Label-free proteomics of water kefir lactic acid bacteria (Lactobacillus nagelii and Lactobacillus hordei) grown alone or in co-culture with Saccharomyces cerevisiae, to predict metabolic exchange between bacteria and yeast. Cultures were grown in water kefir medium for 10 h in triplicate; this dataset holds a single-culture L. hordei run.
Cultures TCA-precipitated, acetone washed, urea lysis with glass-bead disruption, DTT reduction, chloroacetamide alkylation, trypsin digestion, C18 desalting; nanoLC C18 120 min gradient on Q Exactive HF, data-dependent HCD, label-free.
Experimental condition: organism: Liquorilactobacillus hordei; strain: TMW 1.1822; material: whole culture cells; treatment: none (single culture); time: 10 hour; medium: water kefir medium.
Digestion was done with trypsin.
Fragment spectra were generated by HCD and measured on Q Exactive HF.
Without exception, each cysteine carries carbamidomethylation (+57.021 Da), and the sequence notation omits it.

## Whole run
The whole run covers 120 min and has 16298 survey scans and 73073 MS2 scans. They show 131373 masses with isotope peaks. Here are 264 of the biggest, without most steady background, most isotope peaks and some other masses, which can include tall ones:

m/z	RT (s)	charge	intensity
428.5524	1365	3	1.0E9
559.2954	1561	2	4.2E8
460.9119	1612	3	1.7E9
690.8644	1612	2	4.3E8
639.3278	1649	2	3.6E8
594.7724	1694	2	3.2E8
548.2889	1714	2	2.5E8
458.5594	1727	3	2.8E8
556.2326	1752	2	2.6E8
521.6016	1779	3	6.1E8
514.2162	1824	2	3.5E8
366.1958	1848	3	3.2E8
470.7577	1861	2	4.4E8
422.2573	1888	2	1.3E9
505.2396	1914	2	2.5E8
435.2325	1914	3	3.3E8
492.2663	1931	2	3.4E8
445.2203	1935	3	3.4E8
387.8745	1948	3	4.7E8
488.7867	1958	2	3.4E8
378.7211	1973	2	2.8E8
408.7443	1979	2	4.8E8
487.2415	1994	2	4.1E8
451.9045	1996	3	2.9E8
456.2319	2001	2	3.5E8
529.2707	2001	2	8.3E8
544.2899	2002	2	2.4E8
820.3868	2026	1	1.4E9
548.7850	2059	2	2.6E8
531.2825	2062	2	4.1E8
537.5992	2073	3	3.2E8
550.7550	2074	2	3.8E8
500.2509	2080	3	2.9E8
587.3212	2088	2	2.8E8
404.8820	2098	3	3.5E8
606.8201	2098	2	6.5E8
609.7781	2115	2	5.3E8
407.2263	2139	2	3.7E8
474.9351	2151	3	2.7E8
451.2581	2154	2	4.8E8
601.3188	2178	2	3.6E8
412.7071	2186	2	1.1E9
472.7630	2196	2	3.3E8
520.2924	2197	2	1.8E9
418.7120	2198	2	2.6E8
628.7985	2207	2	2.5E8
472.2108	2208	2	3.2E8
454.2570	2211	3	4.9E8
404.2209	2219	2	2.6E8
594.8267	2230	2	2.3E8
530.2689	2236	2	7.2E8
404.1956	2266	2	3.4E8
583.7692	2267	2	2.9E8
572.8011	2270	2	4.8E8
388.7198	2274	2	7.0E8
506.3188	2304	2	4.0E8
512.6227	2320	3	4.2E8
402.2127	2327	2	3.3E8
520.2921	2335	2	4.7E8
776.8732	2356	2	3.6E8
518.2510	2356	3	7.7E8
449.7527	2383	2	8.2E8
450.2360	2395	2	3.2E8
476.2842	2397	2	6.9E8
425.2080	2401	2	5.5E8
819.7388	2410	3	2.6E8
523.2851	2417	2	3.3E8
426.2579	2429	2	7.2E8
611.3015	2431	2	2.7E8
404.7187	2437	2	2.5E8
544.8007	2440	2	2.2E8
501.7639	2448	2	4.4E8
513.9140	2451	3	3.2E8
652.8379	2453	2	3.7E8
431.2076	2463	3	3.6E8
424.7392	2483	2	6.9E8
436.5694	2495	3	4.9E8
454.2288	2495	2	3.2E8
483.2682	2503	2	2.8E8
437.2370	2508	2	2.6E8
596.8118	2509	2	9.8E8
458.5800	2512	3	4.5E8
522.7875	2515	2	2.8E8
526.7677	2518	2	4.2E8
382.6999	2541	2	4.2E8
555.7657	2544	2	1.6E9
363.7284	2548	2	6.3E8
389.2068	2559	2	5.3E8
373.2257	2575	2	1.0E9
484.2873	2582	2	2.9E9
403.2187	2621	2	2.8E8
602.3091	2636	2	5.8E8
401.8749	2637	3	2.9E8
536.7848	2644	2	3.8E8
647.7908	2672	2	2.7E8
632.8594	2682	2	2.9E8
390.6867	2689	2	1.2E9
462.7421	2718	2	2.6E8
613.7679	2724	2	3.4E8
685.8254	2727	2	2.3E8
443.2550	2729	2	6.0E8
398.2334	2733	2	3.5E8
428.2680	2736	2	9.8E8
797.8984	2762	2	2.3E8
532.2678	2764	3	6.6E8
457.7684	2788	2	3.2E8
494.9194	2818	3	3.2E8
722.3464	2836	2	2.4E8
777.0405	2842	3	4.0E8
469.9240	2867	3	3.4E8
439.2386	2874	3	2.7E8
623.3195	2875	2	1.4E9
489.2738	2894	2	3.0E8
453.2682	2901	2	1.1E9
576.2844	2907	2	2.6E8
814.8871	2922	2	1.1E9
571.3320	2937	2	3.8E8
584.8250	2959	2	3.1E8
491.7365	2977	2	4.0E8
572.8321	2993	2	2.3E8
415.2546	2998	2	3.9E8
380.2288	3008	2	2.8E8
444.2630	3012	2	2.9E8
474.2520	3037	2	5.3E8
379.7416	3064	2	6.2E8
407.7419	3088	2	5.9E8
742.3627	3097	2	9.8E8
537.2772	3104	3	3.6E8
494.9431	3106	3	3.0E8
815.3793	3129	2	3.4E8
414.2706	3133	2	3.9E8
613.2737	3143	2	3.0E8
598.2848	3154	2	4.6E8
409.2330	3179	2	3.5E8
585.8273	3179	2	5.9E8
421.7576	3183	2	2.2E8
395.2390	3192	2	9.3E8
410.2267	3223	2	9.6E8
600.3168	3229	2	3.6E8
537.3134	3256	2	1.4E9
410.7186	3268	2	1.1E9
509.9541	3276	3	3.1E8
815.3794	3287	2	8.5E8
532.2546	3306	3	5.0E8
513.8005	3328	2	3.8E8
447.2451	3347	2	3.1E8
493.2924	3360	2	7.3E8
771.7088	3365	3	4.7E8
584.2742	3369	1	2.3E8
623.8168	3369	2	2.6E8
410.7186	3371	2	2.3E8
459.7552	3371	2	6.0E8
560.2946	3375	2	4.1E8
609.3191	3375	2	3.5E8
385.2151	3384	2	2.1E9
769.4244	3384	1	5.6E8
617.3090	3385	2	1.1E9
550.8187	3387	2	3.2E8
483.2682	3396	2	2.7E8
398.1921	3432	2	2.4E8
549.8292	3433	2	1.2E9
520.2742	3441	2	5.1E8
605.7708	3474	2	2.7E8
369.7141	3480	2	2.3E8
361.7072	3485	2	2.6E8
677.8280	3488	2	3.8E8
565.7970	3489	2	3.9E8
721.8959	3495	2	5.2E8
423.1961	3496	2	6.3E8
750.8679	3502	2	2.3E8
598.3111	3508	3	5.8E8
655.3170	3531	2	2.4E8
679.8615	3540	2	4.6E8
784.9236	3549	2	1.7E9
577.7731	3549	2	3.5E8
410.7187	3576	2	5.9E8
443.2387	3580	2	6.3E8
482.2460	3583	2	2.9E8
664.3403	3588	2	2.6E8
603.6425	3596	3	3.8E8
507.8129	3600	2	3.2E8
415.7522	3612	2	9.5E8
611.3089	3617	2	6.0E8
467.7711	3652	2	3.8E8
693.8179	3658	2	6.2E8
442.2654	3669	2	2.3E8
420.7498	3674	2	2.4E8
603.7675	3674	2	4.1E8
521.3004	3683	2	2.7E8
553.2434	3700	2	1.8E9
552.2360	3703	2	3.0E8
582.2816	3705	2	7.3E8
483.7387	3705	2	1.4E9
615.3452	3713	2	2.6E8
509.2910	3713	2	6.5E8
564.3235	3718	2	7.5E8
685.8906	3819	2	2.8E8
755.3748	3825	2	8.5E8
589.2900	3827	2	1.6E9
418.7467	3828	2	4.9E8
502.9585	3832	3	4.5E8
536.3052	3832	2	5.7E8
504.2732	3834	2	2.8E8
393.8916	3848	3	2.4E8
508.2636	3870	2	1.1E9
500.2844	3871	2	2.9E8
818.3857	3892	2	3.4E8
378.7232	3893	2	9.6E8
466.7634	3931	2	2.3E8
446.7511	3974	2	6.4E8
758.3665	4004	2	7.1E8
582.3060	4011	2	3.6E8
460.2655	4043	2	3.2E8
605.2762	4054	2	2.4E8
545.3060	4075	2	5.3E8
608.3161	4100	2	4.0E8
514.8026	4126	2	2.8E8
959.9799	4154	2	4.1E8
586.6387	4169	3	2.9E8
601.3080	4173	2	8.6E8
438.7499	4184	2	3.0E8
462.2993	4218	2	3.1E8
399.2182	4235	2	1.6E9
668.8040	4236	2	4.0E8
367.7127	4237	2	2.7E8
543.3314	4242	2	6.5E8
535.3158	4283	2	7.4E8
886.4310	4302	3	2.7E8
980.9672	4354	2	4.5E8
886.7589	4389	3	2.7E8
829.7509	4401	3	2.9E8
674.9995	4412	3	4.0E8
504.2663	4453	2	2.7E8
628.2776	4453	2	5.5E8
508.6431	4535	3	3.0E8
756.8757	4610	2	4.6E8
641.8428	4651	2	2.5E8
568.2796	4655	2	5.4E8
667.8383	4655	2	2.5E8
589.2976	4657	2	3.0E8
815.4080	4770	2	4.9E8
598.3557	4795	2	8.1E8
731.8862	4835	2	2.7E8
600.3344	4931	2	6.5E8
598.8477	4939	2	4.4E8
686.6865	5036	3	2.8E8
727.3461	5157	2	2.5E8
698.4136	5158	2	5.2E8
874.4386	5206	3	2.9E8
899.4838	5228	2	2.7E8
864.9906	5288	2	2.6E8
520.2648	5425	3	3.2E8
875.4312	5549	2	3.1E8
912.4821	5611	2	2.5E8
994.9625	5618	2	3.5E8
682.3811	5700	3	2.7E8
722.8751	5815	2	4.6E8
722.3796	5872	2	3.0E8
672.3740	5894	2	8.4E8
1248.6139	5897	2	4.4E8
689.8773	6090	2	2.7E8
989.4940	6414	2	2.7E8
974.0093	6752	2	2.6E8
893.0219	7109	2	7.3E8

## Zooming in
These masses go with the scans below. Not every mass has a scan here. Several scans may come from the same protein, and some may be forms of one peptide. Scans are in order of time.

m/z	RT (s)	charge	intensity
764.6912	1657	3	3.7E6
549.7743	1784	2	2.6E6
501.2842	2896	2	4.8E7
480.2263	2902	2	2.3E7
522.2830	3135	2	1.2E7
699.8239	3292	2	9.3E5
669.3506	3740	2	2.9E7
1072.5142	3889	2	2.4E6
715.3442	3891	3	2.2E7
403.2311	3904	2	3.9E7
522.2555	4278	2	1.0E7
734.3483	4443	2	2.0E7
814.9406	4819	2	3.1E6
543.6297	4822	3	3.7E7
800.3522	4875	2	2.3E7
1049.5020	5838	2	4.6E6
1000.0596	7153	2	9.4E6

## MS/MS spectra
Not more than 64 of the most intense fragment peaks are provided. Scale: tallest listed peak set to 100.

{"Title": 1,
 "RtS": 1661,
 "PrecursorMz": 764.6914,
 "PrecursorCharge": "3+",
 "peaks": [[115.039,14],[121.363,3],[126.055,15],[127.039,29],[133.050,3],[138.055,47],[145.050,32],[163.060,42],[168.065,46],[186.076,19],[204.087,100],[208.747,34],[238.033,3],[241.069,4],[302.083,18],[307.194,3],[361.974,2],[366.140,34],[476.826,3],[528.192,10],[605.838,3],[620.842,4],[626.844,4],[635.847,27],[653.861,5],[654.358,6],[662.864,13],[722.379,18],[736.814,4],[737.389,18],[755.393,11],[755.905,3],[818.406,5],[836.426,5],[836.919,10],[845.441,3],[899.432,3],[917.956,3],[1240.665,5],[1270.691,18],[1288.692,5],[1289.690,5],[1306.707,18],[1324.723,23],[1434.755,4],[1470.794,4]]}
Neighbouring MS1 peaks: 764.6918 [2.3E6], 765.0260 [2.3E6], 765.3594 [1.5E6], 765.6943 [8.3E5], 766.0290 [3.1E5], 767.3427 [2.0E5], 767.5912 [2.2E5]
Suggested sequence: no reliable match

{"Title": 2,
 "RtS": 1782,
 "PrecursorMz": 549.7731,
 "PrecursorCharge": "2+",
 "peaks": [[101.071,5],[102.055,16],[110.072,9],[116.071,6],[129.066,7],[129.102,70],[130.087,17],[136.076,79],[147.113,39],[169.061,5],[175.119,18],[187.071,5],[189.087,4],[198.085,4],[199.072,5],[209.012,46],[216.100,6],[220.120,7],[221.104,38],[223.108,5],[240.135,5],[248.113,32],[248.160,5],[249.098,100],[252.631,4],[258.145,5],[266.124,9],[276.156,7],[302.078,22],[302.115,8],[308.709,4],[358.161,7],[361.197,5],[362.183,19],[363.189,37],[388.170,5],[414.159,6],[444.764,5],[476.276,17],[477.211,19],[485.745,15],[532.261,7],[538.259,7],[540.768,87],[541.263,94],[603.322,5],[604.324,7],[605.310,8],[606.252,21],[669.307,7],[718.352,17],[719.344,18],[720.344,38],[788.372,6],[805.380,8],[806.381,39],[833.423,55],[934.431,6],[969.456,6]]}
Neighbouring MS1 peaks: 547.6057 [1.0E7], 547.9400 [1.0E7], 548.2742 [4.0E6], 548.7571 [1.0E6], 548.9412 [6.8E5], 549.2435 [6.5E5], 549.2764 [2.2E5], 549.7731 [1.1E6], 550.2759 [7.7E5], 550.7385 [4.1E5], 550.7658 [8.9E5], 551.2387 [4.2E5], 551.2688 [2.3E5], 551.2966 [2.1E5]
Suggested sequence: QHLDEISEK (99%)
From: Cyclopropane-fatty-acyl-phospholipid synthase (BSQ49_10060, A0A3Q8CKS4, Liquorilactobacillus hordei)
Ions assigned: {"a1": 101.071, "E immonium": 102.055, "H immonium": 110.072, "y1-H2O": 129.102, "y1-NH3": 130.087, "y1": 147.113, "b2-H2O": 248.113, "b2-NH3": 249.098, "y2-H2O": 258.145, "b2": 266.124, "y2": 276.156, "internal LDE": 358.161, "b3-H2O": 361.197, "b3-NH3": 362.183, "y3": 363.189, "y4": 476.276, "b4-NH3": 477.211, "y8^2+": 485.745, "precursor-H2O^2+": 540.768, "precursor-NH3^2+": 541.263, "y5": 605.310, "b5-NH3": 606.252, "b6-H2O": 718.352, "b6-NH3": 719.344, "y6": 720.344, "b7-H2O": 805.380, "b7-NH3": 806.381, "y7": 833.423, "b8-H2O": 934.431}

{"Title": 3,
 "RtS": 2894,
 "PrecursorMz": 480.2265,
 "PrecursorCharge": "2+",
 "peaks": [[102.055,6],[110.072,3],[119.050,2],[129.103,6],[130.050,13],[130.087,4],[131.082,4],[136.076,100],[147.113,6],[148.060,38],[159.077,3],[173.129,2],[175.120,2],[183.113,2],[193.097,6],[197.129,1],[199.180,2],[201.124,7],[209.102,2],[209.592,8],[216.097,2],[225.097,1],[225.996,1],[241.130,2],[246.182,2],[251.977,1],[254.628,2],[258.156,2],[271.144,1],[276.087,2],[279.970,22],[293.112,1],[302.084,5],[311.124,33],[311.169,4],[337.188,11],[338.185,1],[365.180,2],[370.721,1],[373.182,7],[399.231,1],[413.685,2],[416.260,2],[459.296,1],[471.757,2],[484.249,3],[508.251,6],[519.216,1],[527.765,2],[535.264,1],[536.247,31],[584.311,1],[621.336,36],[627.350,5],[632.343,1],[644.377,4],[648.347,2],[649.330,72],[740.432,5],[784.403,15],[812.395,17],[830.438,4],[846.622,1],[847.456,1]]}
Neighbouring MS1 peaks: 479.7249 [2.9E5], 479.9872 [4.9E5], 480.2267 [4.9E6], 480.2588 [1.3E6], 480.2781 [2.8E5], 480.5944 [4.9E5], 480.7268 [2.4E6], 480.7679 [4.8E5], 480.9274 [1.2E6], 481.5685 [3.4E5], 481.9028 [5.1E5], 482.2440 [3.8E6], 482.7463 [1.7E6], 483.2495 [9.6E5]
Suggested sequence: TRDYIYE (99%)
From: Cyclopropane-fatty-acyl-phospholipid synthase (BSQ49_10060, A0A3Q8CKS4, Liquorilactobacillus hordei)
Ions assigned: {"E immonium": 102.055, "y1-H2O": 130.050, "Y immonium": 136.076, "y1": 148.060, "b2-NH3": 241.130, "b2": 258.156, "y2-H2O": 293.112, "y2": 311.124, "b3": 373.182, "a4": 508.251, "b4-NH3": 519.216, "b4": 536.247, "a5": 621.336, "b5": 649.330, "a6": 784.403, "b6": 812.395}

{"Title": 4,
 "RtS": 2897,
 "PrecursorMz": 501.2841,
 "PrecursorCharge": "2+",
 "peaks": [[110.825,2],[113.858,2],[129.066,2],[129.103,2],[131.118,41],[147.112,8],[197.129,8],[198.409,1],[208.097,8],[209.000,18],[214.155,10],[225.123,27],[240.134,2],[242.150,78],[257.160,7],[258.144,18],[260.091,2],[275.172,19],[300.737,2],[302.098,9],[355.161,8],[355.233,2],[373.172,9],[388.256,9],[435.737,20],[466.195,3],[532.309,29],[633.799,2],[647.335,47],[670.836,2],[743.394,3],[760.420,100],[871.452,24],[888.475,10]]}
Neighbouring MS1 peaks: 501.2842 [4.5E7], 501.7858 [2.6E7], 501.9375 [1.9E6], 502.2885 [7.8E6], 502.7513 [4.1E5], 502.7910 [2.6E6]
Suggested sequence: IQIDGSIQK (99%)
From: Cyclopropane-fatty-acyl-phospholipid synthase (BSQ49_10060, A0A3Q8CKS4, Liquorilactobacillus hordei)
Ions assigned: {"y1-H2O": 129.103, "y1": 147.112, "a2": 214.155, "b2-NH3": 225.123, "b2": 242.150, "y2-H2O": 257.160, "y2-NH3": 258.144, "y2": 275.172, "b3": 355.233, "internal IDGS": 373.172, "y3": 388.256, "y8-H2O^2+": 435.737, "y5": 532.309, "y6": 647.335, "y7-NH3": 743.394, "y7": 760.420, "y8-NH3": 871.452, "y8": 888.475}

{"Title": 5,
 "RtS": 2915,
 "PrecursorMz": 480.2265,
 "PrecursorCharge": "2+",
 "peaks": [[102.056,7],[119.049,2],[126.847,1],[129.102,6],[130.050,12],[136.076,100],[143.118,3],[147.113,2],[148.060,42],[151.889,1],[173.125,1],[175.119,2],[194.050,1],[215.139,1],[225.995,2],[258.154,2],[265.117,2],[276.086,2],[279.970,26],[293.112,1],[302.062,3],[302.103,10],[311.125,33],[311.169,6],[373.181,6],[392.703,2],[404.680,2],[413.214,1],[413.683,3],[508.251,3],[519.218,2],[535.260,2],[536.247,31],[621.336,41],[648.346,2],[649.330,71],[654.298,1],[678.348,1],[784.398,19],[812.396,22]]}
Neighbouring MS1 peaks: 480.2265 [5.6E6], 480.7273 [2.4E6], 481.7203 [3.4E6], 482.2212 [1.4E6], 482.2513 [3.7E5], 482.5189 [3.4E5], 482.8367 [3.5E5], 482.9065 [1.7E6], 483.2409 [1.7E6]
Same precursor as scan 3 and at about the same time. The peaks in common include that scan's b2, b3, b4, b5, b6, y1 and y2.
Suggested sequence: TRDYIYE (99%)
From: Cyclopropane-fatty-acyl-phospholipid synthase (BSQ49_10060, A0A3Q8CKS4, Liquorilactobacillus hordei)
Ions assigned: {"E immonium": 102.056, "y1-H2O": 130.050, "Y immonium": 136.076, "y1": 148.060, "b2": 258.154, "y2-H2O": 293.112, "y2": 311.125, "b3": 373.181, "a4": 508.251, "b4-NH3": 519.218, "b4": 536.247, "a5": 621.336, "b5": 649.330, "a6": 784.398, "b6": 812.396}

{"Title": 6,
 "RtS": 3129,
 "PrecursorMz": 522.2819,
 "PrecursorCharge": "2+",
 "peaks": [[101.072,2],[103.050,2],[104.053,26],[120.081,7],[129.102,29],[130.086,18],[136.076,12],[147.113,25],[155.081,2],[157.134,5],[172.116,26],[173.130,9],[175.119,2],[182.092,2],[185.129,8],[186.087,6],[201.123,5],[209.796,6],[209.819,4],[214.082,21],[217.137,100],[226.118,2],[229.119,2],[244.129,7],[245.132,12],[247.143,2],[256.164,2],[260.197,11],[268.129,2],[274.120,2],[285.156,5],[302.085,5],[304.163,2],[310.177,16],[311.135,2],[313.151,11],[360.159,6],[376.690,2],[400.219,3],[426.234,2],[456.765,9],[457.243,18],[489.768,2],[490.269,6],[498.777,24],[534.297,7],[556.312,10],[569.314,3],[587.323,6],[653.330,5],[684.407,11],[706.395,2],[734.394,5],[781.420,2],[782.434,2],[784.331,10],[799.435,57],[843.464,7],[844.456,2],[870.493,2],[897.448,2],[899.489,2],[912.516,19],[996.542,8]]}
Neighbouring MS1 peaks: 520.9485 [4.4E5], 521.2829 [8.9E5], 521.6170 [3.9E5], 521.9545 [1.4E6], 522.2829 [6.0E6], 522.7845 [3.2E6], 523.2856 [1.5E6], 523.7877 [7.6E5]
Suggested sequence: MIDKVFYK (99%)
From: Cyclopropane-fatty-acyl-phospholipid synthase (BSQ49_10060, A0A3Q8CKS4, Liquorilactobacillus hordei)
Ions assigned: {"M immonium": 104.053, "F immonium": 120.081, "y1-H2O": 129.102, "y1-NH3": 130.086, "Y immonium": 136.076, "y1": 147.113, "internal ID-CO": 201.123, "a2": 217.137, "internal ID": 229.119, "internal DK": 244.129, "b2": 245.132, "internal VF": 247.143, "b5-H2O^2+": 285.156, "y2": 310.177, "b3": 360.159, "y6^2+": 400.219, "y7^2+": 456.765, "y3": 457.243, "internal DKVF": 490.269, "y4": 556.312, "b5-H2O": 569.314, "b5": 587.323, "y5": 684.407, "a6": 706.395, "b6": 734.394, "y6-H2O": 781.420, "y6": 799.435, "b7": 897.448, "y7": 912.516}

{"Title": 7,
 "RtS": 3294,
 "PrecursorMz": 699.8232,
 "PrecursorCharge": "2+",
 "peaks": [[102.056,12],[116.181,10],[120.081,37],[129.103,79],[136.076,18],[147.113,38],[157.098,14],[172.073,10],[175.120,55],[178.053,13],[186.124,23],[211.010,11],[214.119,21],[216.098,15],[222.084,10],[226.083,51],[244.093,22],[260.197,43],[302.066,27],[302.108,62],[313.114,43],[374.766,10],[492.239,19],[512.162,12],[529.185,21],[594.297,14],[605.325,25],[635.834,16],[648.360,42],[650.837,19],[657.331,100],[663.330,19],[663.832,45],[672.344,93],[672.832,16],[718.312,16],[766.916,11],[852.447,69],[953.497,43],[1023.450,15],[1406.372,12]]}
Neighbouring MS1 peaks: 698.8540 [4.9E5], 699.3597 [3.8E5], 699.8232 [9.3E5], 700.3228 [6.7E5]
Suggested sequence: ENSDTGFTTADIK (95%)
From: ABC transporter permease (BSQ49_02230, A0A3S6QMP6, Liquorilactobacillus hordei)
Ions assigned: {"a1": 102.056, "F immonium": 120.081, "y1-H2O": 129.103, "y1": 147.113, "a2": 216.098, "b2-H2O": 226.083, "b2": 244.093, "y2": 260.197, "b3-H2O": 313.114, "b5-H2O": 529.185, "y6": 648.360, "y8": 852.447, "y9": 953.497}

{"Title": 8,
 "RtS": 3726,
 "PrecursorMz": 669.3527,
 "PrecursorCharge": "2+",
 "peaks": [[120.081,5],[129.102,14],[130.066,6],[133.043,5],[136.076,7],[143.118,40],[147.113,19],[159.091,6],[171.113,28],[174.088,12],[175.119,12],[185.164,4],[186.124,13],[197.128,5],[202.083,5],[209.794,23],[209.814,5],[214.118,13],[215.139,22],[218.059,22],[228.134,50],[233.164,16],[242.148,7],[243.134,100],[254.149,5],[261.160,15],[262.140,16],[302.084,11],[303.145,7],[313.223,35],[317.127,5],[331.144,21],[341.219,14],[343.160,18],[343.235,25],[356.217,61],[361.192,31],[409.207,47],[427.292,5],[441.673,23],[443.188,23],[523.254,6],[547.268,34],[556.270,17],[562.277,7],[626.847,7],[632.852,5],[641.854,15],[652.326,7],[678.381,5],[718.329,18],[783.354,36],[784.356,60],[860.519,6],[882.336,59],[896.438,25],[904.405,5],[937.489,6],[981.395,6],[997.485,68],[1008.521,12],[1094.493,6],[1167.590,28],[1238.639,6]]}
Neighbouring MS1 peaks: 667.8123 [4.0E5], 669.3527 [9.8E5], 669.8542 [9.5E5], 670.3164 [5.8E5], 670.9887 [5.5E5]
Suggested sequence: VAGITLSEEQYK (99%)
From: Cyclopropane-fatty-acyl-phospholipid synthase (BSQ49_10060, A0A3Q8CKS4, Liquorilactobacillus hordei)
Ions assigned: {"y1-H2O": 129.102, "Y immonium": 136.076, "a2": 143.118, "y1": 147.113, "b2": 171.113, "b3": 228.134, "internal AGI": 242.148, "a4": 313.223, "b4": 341.219, "y6": 783.354, "y7": 896.438, "y8": 997.485, "y10": 1167.590, "y11": 1238.639}

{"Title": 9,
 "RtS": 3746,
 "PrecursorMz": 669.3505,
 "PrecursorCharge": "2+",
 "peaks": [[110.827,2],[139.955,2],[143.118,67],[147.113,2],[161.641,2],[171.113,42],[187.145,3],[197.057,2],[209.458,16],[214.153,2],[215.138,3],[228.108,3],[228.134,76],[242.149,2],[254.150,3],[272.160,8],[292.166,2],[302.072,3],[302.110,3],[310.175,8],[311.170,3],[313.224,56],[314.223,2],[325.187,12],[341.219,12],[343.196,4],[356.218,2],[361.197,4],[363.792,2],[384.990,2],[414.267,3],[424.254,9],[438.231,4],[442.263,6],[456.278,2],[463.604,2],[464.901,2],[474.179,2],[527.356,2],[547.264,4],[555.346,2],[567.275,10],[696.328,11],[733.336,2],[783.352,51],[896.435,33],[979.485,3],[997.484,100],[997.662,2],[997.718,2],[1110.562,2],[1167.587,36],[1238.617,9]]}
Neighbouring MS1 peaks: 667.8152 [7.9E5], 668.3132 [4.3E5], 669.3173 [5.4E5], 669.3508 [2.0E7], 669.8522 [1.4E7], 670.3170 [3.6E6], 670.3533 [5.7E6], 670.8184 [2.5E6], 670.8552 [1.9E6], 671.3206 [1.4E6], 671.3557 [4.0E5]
The same precursor as scan 8 and at about the same time. The peaks in common include that scan's b3, b4, y1, y6, y7, y8, y10 and y11.
Suggested sequence: VAGITLSEEQYK (99%)
From: Cyclopropane-fatty-acyl-phospholipid synthase (BSQ49_10060, A0A3Q8CKS4, Liquorilactobacillus hordei)
Ions assigned: {"a2": 143.118, "y1": 147.113, "b2": 171.113, "internal IT-CO": 187.145, "internal IT": 215.138, "b3": 228.134, "internal AGI": 242.149, "internal GIT-H2O": 254.150, "internal GIT": 272.160, "y2-H2O": 292.166, "y2": 310.175, "a4": 313.224, "b4": 341.219, "internal AGIT": 343.196, "b5-H2O": 424.254, "y3": 438.231, "b5": 442.263, "internal SEEQ": 474.179, "a6": 527.356, "y9-NH3^2+": 547.264, "b6": 555.346, "y4": 567.275, "y5": 696.328, "y6": 783.352, "y7": 896.435, "y8-H2O": 979.485, "y8": 997.484, "y9": 1110.562, "y10": 1167.587, "y11": 1238.617}

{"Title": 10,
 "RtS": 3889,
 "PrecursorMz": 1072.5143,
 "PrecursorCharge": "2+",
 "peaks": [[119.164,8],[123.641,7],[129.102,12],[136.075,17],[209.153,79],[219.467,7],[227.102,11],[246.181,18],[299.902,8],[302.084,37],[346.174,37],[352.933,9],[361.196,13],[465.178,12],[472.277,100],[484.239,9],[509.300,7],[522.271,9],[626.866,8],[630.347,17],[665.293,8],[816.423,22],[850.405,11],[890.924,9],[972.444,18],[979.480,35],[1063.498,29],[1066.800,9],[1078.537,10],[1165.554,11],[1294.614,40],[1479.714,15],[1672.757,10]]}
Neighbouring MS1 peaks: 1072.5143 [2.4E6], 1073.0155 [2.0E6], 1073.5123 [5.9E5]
Suggested sequence: VTYWDGKSEVYGEGTPEVK (99%)
From: Cyclopropane-fatty-acyl-phospholipid synthase (BSQ49_10060, A0A3Q8CKS4, Liquorilactobacillus hordei)
Ions assigned: {"y1-H2O": 129.102, "Y immonium": 136.075, "internal PE": 227.102, "y2": 246.181, "b3-H2O": 346.174, "internal YWD": 465.178, "y4": 472.277, "y6": 630.347, "b5": 665.293, "y8": 816.423, "b7": 850.405, "y16^2+": 890.924, "y17^2+": 972.444, "y9": 979.480, "precursor-H2O^2+": 1063.498, "y10": 1078.537, "b10": 1165.554, "y12": 1294.614, "y14": 1479.714, "b15": 1672.757}

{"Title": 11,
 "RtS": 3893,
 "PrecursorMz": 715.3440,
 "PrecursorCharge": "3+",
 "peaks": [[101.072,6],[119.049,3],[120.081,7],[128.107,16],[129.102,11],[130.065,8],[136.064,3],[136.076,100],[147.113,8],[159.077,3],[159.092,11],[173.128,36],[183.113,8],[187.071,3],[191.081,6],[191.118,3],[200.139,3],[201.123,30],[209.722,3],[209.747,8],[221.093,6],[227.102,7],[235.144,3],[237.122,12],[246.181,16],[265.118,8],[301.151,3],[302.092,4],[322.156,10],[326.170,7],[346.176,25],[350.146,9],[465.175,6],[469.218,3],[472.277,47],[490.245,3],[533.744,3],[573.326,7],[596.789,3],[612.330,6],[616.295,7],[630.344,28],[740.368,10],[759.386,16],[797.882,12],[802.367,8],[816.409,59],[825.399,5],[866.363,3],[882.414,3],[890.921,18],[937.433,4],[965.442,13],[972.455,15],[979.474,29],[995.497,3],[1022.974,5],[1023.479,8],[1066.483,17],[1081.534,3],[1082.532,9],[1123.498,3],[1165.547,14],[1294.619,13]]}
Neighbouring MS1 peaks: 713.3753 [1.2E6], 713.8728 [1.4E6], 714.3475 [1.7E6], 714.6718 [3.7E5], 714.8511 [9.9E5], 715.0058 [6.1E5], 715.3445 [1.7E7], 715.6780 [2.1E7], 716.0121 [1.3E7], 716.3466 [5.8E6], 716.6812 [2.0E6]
The same neutral mass as scan 10, at another charge and at about the same time. The peaks in common include that scan's y2, y4, y6, y8, y9, y12, y16^2+ and y17^2+.
Suggested sequence: VTYWDGKSEVYGEGTPEVK (99%)
From: Cyclopropane-fatty-acyl-phospholipid synthase (BSQ49_10060, A0A3Q8CKS4, Liquorilactobacillus hordei)
Ions assigned: {"y1-H2O": 129.102, "Y immonium": 136.076, "y1": 147.113, "internal GT": 159.077, "W immonium": 159.092, "a2": 173.128, "b2-H2O": 183.113, "internal GE": 187.071, "b2": 201.123, "internal YG": 221.093, "internal PE": 227.102, "internal TY-CO": 237.122, "y2": 246.181, "internal TY": 265.118, "internal DGK": 301.151, "internal PEV": 326.170, "b3-H2O": 346.176, "internal YWD": 465.175, "b8^2+": 469.218, "y4": 472.277, "y9^2+": 490.245, "b9^2+": 533.744, "y5": 573.326, "y6-H2O": 612.330, "y6": 630.344, "y14^2+": 740.368, "y7": 759.386, "y15^2+": 797.882, "y8": 816.409, "y16-NH3^2+": 882.414, "y16^2+": 890.921, "b8": 937.433, "y17^2+": 972.455, "y9": 979.474, "y18^2+": 1022.974, "y18^2+ isotope": 1023.479, "b9": 1066.483, "b10": 1165.547, "y12": 1294.619}

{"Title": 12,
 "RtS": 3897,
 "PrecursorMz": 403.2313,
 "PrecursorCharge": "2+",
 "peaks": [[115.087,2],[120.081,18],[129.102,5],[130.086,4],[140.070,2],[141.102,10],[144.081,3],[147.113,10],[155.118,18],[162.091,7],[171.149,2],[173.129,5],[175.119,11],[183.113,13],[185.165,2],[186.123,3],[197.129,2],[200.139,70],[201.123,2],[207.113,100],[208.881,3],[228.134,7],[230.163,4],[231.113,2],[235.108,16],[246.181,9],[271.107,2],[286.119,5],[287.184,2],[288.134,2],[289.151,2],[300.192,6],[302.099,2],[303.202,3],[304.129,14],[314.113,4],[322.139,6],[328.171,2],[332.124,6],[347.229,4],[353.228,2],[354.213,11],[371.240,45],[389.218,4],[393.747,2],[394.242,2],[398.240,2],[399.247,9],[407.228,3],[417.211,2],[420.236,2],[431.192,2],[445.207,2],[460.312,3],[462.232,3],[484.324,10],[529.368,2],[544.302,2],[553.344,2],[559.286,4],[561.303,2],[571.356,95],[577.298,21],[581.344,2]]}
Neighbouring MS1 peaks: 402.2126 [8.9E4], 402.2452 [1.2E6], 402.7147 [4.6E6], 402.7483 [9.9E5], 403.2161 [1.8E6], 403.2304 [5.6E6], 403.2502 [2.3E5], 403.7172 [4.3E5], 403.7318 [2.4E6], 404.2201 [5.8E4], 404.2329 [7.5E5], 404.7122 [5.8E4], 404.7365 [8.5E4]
Suggested sequence: SFSIPVR (99%)
From: Cyclopropane-fatty-acyl-phospholipid synthase (BSQ49_10060, A0A3Q8CKS4, Liquorilactobacillus hordei)
Ions assigned: {"F immonium": 120.081, "internal SI-CO": 173.129, "y1": 175.119, "internal SI-H2O": 183.113, "internal PV": 197.129, "internal SI": 201.123, "a2": 207.113, "b2": 235.108, "b3-H2O": 304.129, "b3": 322.139, "y3-H2O": 353.228, "y3-NH3": 354.213, "y3": 371.240, "b4-H2O": 417.211, "y4": 484.324, "y5-H2O": 553.344, "y5": 571.356}

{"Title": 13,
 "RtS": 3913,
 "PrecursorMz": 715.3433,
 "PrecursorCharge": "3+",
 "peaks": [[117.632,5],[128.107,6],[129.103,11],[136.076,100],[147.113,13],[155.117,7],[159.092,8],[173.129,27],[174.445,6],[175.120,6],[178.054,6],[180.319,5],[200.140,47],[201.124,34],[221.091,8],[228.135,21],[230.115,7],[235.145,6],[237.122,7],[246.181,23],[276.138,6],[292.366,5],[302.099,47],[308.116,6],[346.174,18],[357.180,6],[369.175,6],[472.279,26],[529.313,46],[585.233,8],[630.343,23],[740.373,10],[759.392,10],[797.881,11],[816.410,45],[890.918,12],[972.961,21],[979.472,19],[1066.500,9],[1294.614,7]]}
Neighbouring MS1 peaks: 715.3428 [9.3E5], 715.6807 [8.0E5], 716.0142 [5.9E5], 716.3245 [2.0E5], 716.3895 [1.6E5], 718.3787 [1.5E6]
The same precursor as scan 11 and at about the same time. Recurring here: scan 11's y6, y7, y8, y9, y12, y14^2+, y15^2+ and y16^2+.
Suggested sequence: VTYWDGKSEVYGEGTPEVK (99%)
From: Cyclopropane-fatty-acyl-phospholipid synthase (BSQ49_10060, A0A3Q8CKS4, Liquorilactobacillus hordei)
Ions assigned: {"y1-H2O": 129.103, "Y immonium": 136.076, "y1": 147.113, "W immonium": 159.092, "a2": 173.129, "b2": 201.124, "internal YG": 221.091, "y2": 246.181, "b3-H2O": 346.174, "y4": 472.279, "y6": 630.343, "y14^2+": 740.373, "y7": 759.392, "y15^2+": 797.881, "y8": 816.410, "y16^2+": 890.918, "y9": 979.472, "b9": 1066.500, "y12": 1294.614}

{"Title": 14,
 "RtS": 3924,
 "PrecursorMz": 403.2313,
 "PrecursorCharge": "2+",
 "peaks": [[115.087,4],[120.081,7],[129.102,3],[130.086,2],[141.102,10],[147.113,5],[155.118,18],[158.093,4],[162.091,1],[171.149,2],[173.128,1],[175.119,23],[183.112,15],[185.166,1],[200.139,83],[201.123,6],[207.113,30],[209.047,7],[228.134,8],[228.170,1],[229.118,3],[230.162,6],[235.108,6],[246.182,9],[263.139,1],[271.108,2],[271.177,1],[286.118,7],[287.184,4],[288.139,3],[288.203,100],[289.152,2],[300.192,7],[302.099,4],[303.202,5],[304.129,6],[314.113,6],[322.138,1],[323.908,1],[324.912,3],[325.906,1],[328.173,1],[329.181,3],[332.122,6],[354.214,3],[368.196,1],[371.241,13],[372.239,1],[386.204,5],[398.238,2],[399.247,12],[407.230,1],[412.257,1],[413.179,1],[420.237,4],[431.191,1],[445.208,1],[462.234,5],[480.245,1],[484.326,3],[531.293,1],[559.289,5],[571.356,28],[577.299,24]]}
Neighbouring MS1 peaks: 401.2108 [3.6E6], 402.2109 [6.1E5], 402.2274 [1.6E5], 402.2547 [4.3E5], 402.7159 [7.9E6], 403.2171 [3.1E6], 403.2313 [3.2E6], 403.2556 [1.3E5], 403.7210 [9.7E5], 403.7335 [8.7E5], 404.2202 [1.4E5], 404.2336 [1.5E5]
The same precursor as scan 12 and at about the same time. Shared peaks include that scan's b2, b3, y1, y3, y4 and y5.
Suggested sequence: SFSIPVR (90%)
From: Cyclopropane-fatty-acyl-phospholipid synthase (BSQ49_10060, A0A3Q8CKS4, Liquorilactobacillus hordei)
Ions assigned: {"F immonium": 120.081, "y1-NH3": 158.093, "y1": 175.119, "a2": 207.113, "b2": 235.108, "b3-H2O": 304.129, "b3": 322.138, "y3-NH3": 354.214, "y3": 371.241, "y4": 484.326, "y5": 571.356}

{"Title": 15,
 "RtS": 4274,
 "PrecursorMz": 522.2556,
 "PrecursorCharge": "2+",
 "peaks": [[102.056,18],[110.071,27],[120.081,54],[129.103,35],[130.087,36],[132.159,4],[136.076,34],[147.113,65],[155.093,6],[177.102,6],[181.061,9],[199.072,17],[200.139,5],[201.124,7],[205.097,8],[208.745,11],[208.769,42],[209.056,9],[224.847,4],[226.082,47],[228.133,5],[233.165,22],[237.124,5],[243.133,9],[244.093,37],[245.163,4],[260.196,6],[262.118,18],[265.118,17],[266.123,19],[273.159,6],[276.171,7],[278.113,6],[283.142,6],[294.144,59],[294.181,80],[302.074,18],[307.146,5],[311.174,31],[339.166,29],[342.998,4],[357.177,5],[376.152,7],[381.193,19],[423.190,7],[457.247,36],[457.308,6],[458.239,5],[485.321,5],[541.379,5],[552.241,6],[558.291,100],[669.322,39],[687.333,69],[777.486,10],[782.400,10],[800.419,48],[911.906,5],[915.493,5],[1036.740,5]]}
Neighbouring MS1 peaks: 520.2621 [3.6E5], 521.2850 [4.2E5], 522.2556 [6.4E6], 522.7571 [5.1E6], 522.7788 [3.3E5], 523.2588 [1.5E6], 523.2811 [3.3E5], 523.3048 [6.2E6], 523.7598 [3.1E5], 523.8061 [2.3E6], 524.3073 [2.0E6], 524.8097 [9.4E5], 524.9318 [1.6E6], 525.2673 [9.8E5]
Suggested sequence: ENLETYFK (99%)
From: Cyclopropane-fatty-acyl-phospholipid synthase (BSQ49_10060, A0A3Q8CKS4, Liquorilactobacillus hordei)
Ions assigned: {"a1": 102.056, "F immonium": 120.081, "y1-H2O": 129.103, "y1-NH3": 130.087, "Y immonium": 136.076, "y1": 147.113, "internal NL-CO": 200.139, "b2-H2O": 226.082, "internal NL": 228.133, "internal TY-CO": 237.124, "internal LE": 243.133, "b2": 244.093, "internal TY": 265.118, "y2-H2O": 276.171, "y2": 294.181, "b3-H2O": 339.166, "b3": 357.177, "y3": 457.247, "y4": 558.291, "y5-H2O": 669.322, "y5": 687.333, "y6": 800.419}

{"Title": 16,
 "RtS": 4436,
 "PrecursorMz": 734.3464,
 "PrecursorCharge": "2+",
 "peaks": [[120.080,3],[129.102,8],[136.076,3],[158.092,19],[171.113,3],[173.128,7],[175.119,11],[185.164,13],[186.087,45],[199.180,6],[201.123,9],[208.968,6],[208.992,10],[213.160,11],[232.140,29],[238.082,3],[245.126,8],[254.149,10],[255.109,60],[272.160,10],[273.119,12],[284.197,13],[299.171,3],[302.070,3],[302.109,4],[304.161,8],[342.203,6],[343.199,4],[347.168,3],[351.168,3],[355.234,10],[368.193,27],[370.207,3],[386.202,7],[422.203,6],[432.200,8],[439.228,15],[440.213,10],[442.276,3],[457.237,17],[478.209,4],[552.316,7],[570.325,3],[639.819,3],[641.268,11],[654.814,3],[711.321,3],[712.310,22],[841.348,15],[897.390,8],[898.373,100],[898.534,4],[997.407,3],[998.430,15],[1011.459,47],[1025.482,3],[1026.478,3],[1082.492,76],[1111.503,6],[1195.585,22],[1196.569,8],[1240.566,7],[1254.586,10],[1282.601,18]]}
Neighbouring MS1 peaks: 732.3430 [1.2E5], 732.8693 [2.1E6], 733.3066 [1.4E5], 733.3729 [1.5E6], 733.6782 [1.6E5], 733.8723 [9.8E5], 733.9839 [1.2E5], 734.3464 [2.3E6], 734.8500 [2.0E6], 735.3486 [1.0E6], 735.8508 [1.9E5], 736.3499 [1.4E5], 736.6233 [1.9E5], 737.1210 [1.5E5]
Suggested sequence: NASIALGEAYMDGR (99%)
From: Cyclopropane-fatty-acyl-phospholipid synthase (BSQ49_10060, A0A3Q8CKS4, Liquorilactobacillus hordei)
Ions assigned: {"Y immonium": 136.076, "a2": 158.092, "internal LG": 171.113, "internal SI-CO": 173.128, "y1": 175.119, "b2": 186.087, "internal SI": 201.123, "y2": 232.140, "a3": 245.126, "internal ASI-H2O": 254.149, "b3-H2O": 255.109, "internal ASI": 272.160, "b3": 273.119, "internal ASIA": 343.199, "y3": 347.168, "internal IALG": 355.234, "b4-H2O": 368.193, "b4": 386.202, "b5-H2O": 439.228, "b5-NH3": 440.213, "b5": 457.237, "y4": 478.209, "b6-H2O": 552.316, "b6": 570.325, "y5": 641.268, "y6": 712.310, "y7": 841.348, "y8": 898.373, "y9": 1011.459, "y10": 1082.492, "y11": 1195.585, "y12": 1282.601}

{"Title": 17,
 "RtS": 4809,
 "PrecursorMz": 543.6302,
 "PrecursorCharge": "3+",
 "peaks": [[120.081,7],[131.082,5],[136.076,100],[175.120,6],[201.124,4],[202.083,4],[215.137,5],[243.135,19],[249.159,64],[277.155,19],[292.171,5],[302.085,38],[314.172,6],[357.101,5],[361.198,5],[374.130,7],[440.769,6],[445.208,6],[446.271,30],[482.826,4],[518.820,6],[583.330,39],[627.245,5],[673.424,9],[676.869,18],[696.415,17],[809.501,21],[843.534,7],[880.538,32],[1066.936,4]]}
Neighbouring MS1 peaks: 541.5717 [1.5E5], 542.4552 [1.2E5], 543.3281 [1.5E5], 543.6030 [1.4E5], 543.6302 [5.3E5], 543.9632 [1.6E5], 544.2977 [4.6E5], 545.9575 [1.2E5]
Suggested sequence: YLSNDGVALIHGITR (99%)
From: Cyclopropane-fatty-acyl-phospholipid synthase (BSQ49_10060, A0A3Q8CKS4, Liquorilactobacillus hordei)
Ions assigned: {"Y immonium": 136.076, "y1": 175.120, "internal LS": 201.124, "internal SN": 202.083, "internal IT": 215.137, "a2": 249.159, "b2": 277.155, "y5^2+": 292.171, "internal SNDG": 374.130, "y8^2+": 440.769, "y4": 446.271, "y10^2+": 518.820, "y5": 583.330, "y13^2+": 676.869, "y6": 696.415, "y7": 809.501, "y8": 880.538}

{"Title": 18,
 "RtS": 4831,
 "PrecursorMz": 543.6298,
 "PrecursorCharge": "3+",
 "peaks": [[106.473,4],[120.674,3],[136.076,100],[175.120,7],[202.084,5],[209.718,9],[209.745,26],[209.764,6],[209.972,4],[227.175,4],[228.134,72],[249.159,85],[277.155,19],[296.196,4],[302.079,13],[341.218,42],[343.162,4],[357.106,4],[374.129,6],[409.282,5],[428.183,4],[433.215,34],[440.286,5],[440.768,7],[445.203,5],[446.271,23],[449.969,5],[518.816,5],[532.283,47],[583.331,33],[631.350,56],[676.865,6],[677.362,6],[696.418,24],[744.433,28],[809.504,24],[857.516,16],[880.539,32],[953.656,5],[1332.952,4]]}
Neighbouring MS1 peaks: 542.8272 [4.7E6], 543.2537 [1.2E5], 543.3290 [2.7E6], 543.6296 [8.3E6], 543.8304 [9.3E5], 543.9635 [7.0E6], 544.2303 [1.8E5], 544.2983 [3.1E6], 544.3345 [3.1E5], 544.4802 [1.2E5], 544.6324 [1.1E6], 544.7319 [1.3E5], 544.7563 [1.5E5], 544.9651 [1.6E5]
Same precursor as scan 17 and at about the same time. Shared peaks include that scan's y4, y5, y6, y7, y8, y8^2+, y10^2+ and y13^2+.
Suggested sequence: YLSNDGVALIHGITR (99%)
From: Cyclopropane-fatty-acyl-phospholipid synthase (BSQ49_10060, A0A3Q8CKS4, Liquorilactobacillus hordei)
Ions assigned: {"Y immonium": 136.076, "y1": 175.120, "internal SN": 202.084, "internal LI": 227.175, "internal GVA": 228.134, "a2": 249.159, "b2": 277.155, "internal GVAL": 341.218, "internal DGVA": 343.162, "internal SNDG": 374.129, "y8^2+": 440.768, "y4": 446.271, "y10^2+": 518.816, "y5": 583.331, "y13^2+": 676.865, "b13^2+": 677.362, "y6": 696.418, "y7": 809.504, "y8": 880.539}

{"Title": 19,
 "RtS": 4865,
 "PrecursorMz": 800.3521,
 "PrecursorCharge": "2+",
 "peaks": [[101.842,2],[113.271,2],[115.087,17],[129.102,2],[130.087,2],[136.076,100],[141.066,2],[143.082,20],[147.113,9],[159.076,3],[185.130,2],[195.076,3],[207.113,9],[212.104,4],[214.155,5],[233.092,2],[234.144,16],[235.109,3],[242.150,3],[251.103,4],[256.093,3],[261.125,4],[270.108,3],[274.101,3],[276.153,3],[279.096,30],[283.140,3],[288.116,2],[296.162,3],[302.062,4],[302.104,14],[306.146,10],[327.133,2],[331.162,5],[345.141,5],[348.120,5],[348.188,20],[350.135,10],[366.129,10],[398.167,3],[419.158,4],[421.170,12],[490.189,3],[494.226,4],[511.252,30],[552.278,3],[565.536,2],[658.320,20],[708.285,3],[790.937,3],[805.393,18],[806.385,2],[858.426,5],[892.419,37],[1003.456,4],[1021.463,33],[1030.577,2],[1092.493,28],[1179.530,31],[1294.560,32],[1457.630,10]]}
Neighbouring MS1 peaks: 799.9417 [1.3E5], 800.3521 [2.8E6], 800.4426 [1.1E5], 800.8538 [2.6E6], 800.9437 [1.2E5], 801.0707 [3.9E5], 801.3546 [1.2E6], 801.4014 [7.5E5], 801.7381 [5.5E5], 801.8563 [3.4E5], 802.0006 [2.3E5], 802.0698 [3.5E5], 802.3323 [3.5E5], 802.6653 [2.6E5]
Suggested sequence: AAYDSAESFFYNSK (99%)
From: Cyclopropane-fatty-acyl-phospholipid synthase (BSQ49_10060, A0A3Q8CKS4, Liquorilactobacillus hordei)
Ions assigned: {"a2": 115.087, "y1-H2O": 129.102, "y1-NH3": 130.087, "Y immonium": 136.076, "internal SA-H2O": 141.066, "b2": 143.082, "y1": 147.113, "internal SA": 159.076, "internal AY-CO": 207.113, "y2": 234.144, "internal AY": 235.109, "internal YD-CO": 251.103, "internal DSA-H2O": 256.093, "internal DSA": 274.101, "internal YD": 279.096, "b3": 306.146, "y3-NH3": 331.162, "internal YDS-H2O": 348.120, "y3": 348.188, "internal AYD": 350.135, "internal YDS": 366.129, "b4": 421.170, "b5-H2O": 490.189, "y4-NH3": 494.226, "y4": 511.252, "y5": 658.320, "b7": 708.285, "y6": 805.393, "y7": 892.419, "y8-H2O": 1003.456, "y8": 1021.463, "y9": 1092.493, "y10": 1179.530, "y11": 1294.560, "y12": 1457.630}

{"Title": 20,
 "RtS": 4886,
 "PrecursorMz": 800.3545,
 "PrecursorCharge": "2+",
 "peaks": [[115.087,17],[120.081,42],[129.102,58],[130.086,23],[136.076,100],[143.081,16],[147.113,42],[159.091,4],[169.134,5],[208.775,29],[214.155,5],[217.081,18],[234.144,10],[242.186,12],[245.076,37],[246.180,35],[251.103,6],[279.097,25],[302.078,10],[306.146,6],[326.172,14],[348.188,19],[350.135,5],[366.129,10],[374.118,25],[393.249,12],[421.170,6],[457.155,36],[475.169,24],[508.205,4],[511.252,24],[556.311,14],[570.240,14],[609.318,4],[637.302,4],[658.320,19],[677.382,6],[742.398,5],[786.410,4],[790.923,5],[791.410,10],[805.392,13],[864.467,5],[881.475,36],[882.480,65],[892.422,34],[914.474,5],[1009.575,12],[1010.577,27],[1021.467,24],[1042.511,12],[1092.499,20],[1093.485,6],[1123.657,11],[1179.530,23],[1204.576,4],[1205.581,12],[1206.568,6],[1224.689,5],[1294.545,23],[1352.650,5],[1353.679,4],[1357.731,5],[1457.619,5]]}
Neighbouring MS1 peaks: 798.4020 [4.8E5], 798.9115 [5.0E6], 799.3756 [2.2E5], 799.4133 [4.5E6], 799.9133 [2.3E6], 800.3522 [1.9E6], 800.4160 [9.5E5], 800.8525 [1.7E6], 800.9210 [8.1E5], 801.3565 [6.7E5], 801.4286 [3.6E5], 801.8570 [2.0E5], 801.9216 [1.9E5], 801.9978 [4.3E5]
Same precursor as scan 19 and at about the same time. Recurring here: scan 19's y5, y6, y7, y8, y9, y10, y11 and y12.
Suggested sequence: AAYDSAESFFYNSK (99%)
From: Cyclopropane-fatty-acyl-phospholipid synthase (BSQ49_10060, A0A3Q8CKS4, Liquorilactobacillus hordei)
Ions assigned: {"a2": 115.087, "F immonium": 120.081, "y1-H2O": 129.102, "y1-NH3": 130.086, "Y immonium": 136.076, "b2": 143.081, "y1": 147.113, "internal ES": 217.081, "y2": 234.144, "internal YD-CO": 251.103, "internal YD": 279.097, "b3": 306.146, "y3": 348.188, "internal AYD": 350.135, "internal YDS": 366.129, "b4": 421.170, "b5": 508.205, "y4": 511.252, "y5": 658.320, "y6": 805.392, "y7": 892.422, "y8": 1021.467, "y9": 1092.499, "y10": 1179.530, "y11": 1294.545, "y12": 1457.619}
Further peaks fit a co-eluting peptide: DEETLKPVEYFVK, charge 2, m/z 798.91; its peaks: b2 245.076, y2 246.180, b3 374.118, y3 393.249, b4 475.169, y4 556.311, y7 881.475, y8 1009.575, b10 1204.576

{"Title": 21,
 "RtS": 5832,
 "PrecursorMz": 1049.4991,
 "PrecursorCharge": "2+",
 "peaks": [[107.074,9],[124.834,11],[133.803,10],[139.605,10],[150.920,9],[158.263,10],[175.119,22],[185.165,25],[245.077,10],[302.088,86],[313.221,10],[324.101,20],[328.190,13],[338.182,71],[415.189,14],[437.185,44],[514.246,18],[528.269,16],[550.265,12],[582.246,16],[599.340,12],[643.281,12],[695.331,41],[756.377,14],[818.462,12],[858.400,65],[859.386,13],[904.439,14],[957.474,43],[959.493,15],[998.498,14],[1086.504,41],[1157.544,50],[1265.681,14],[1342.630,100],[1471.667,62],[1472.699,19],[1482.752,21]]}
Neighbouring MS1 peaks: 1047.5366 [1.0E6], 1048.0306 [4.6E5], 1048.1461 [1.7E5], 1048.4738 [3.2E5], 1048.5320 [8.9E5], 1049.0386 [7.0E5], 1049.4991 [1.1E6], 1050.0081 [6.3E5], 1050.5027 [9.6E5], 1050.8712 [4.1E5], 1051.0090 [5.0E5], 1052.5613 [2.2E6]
Suggested sequence: IVDEGLEGQAEVYLEDYR (99%)
From: Cyclopropane-fatty-acyl-phospholipid synthase (BSQ49_10060, A0A3Q8CKS4, Liquorilactobacillus hordei)
Ions assigned: {"y1": 175.119, "a2": 185.165, "internal DE": 245.077, "b3": 328.190, "y2": 338.182, "b5": 514.246, "y4": 582.246, "y5": 695.331, "b7": 756.377, "y6": 858.400, "y7": 957.474, "y8": 1086.504, "y9": 1157.544, "y11": 1342.630, "y12": 1471.667}

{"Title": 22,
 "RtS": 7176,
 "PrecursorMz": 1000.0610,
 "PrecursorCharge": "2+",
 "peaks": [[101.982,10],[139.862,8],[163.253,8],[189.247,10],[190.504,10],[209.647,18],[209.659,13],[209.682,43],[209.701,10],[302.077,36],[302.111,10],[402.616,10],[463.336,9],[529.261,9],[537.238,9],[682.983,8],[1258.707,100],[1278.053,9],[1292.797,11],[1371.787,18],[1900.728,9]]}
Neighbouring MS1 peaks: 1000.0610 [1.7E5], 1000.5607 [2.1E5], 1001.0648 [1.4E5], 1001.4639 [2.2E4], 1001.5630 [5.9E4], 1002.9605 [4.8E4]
Suggested sequence: unidentified

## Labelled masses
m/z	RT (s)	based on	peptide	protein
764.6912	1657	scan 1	unknown	-
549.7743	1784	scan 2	QHLDEISEK	Cyclopropane-fatty-acyl-phospholipid synthase (A0A3Q8CKS4)
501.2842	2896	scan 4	IQIDGSIQK	Cyclopropane-fatty-acyl-phospholipid synthase (A0A3Q8CKS4)
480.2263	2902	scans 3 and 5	TRDYIYE	Cyclopropane-fatty-acyl-phospholipid synthase (A0A3Q8CKS4)
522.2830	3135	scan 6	MIDKVFYK	Cyclopropane-fatty-acyl-phospholipid synthase (A0A3Q8CKS4)
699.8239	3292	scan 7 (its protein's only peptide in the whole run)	ENSDTGFTTADIK	ABC transporter permease (A0A3S6QMP6) (rests on one peptide)
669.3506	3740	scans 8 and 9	VAGITLSEEQYK	Cyclopropane-fatty-acyl-phospholipid synthase (A0A3Q8CKS4)
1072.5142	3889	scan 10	VTYWDGKSEVYGEGTPEVK	Cyclopropane-fatty-acyl-phospholipid synthase (A0A3Q8CKS4)
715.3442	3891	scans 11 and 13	VTYWDGKSEVYGEGTPEVK	Cyclopropane-fatty-acyl-phospholipid synthase (A0A3Q8CKS4)
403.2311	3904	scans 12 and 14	SFSIPVR	Cyclopropane-fatty-acyl-phospholipid synthase (A0A3Q8CKS4)
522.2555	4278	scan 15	ENLETYFK	Cyclopropane-fatty-acyl-phospholipid synthase (A0A3Q8CKS4)
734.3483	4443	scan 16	NASIALGEAYMDGR	Cyclopropane-fatty-acyl-phospholipid synthase (A0A3Q8CKS4)
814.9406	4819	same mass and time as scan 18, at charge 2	YLSNDGVALIHGITR	Cyclopropane-fatty-acyl-phospholipid synthase (A0A3Q8CKS4)
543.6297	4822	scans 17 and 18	YLSNDGVALIHGITR	Cyclopropane-fatty-acyl-phospholipid synthase (A0A3Q8CKS4)
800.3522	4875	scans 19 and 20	AAYDSAESFFYNSK	Cyclopropane-fatty-acyl-phospholipid synthase (A0A3Q8CKS4)
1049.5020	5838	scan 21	IVDEGLEGQAEVYLEDYR	Cyclopropane-fatty-acyl-phospholipid synthase (A0A3Q8CKS4)
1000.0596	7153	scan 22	unknown	-

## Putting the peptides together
- Scans 2, 3, 4, 5, 6, 8, 9, 10, 11, 12, 13, 14, 15, 16, 17, 18, 19, 20 and 21: 12 peptides of Cyclopropane-fatty-acyl-phospholipid synthase (BSQ49_10060, A0A3Q8CKS4, Liquorilactobacillus hordei). These scans cover residues 1-8, 14-39, 54-76, 80-93, 190-201, 207-224, 246-253, 258-272, 332-340 and 384-390 of its 390 residues.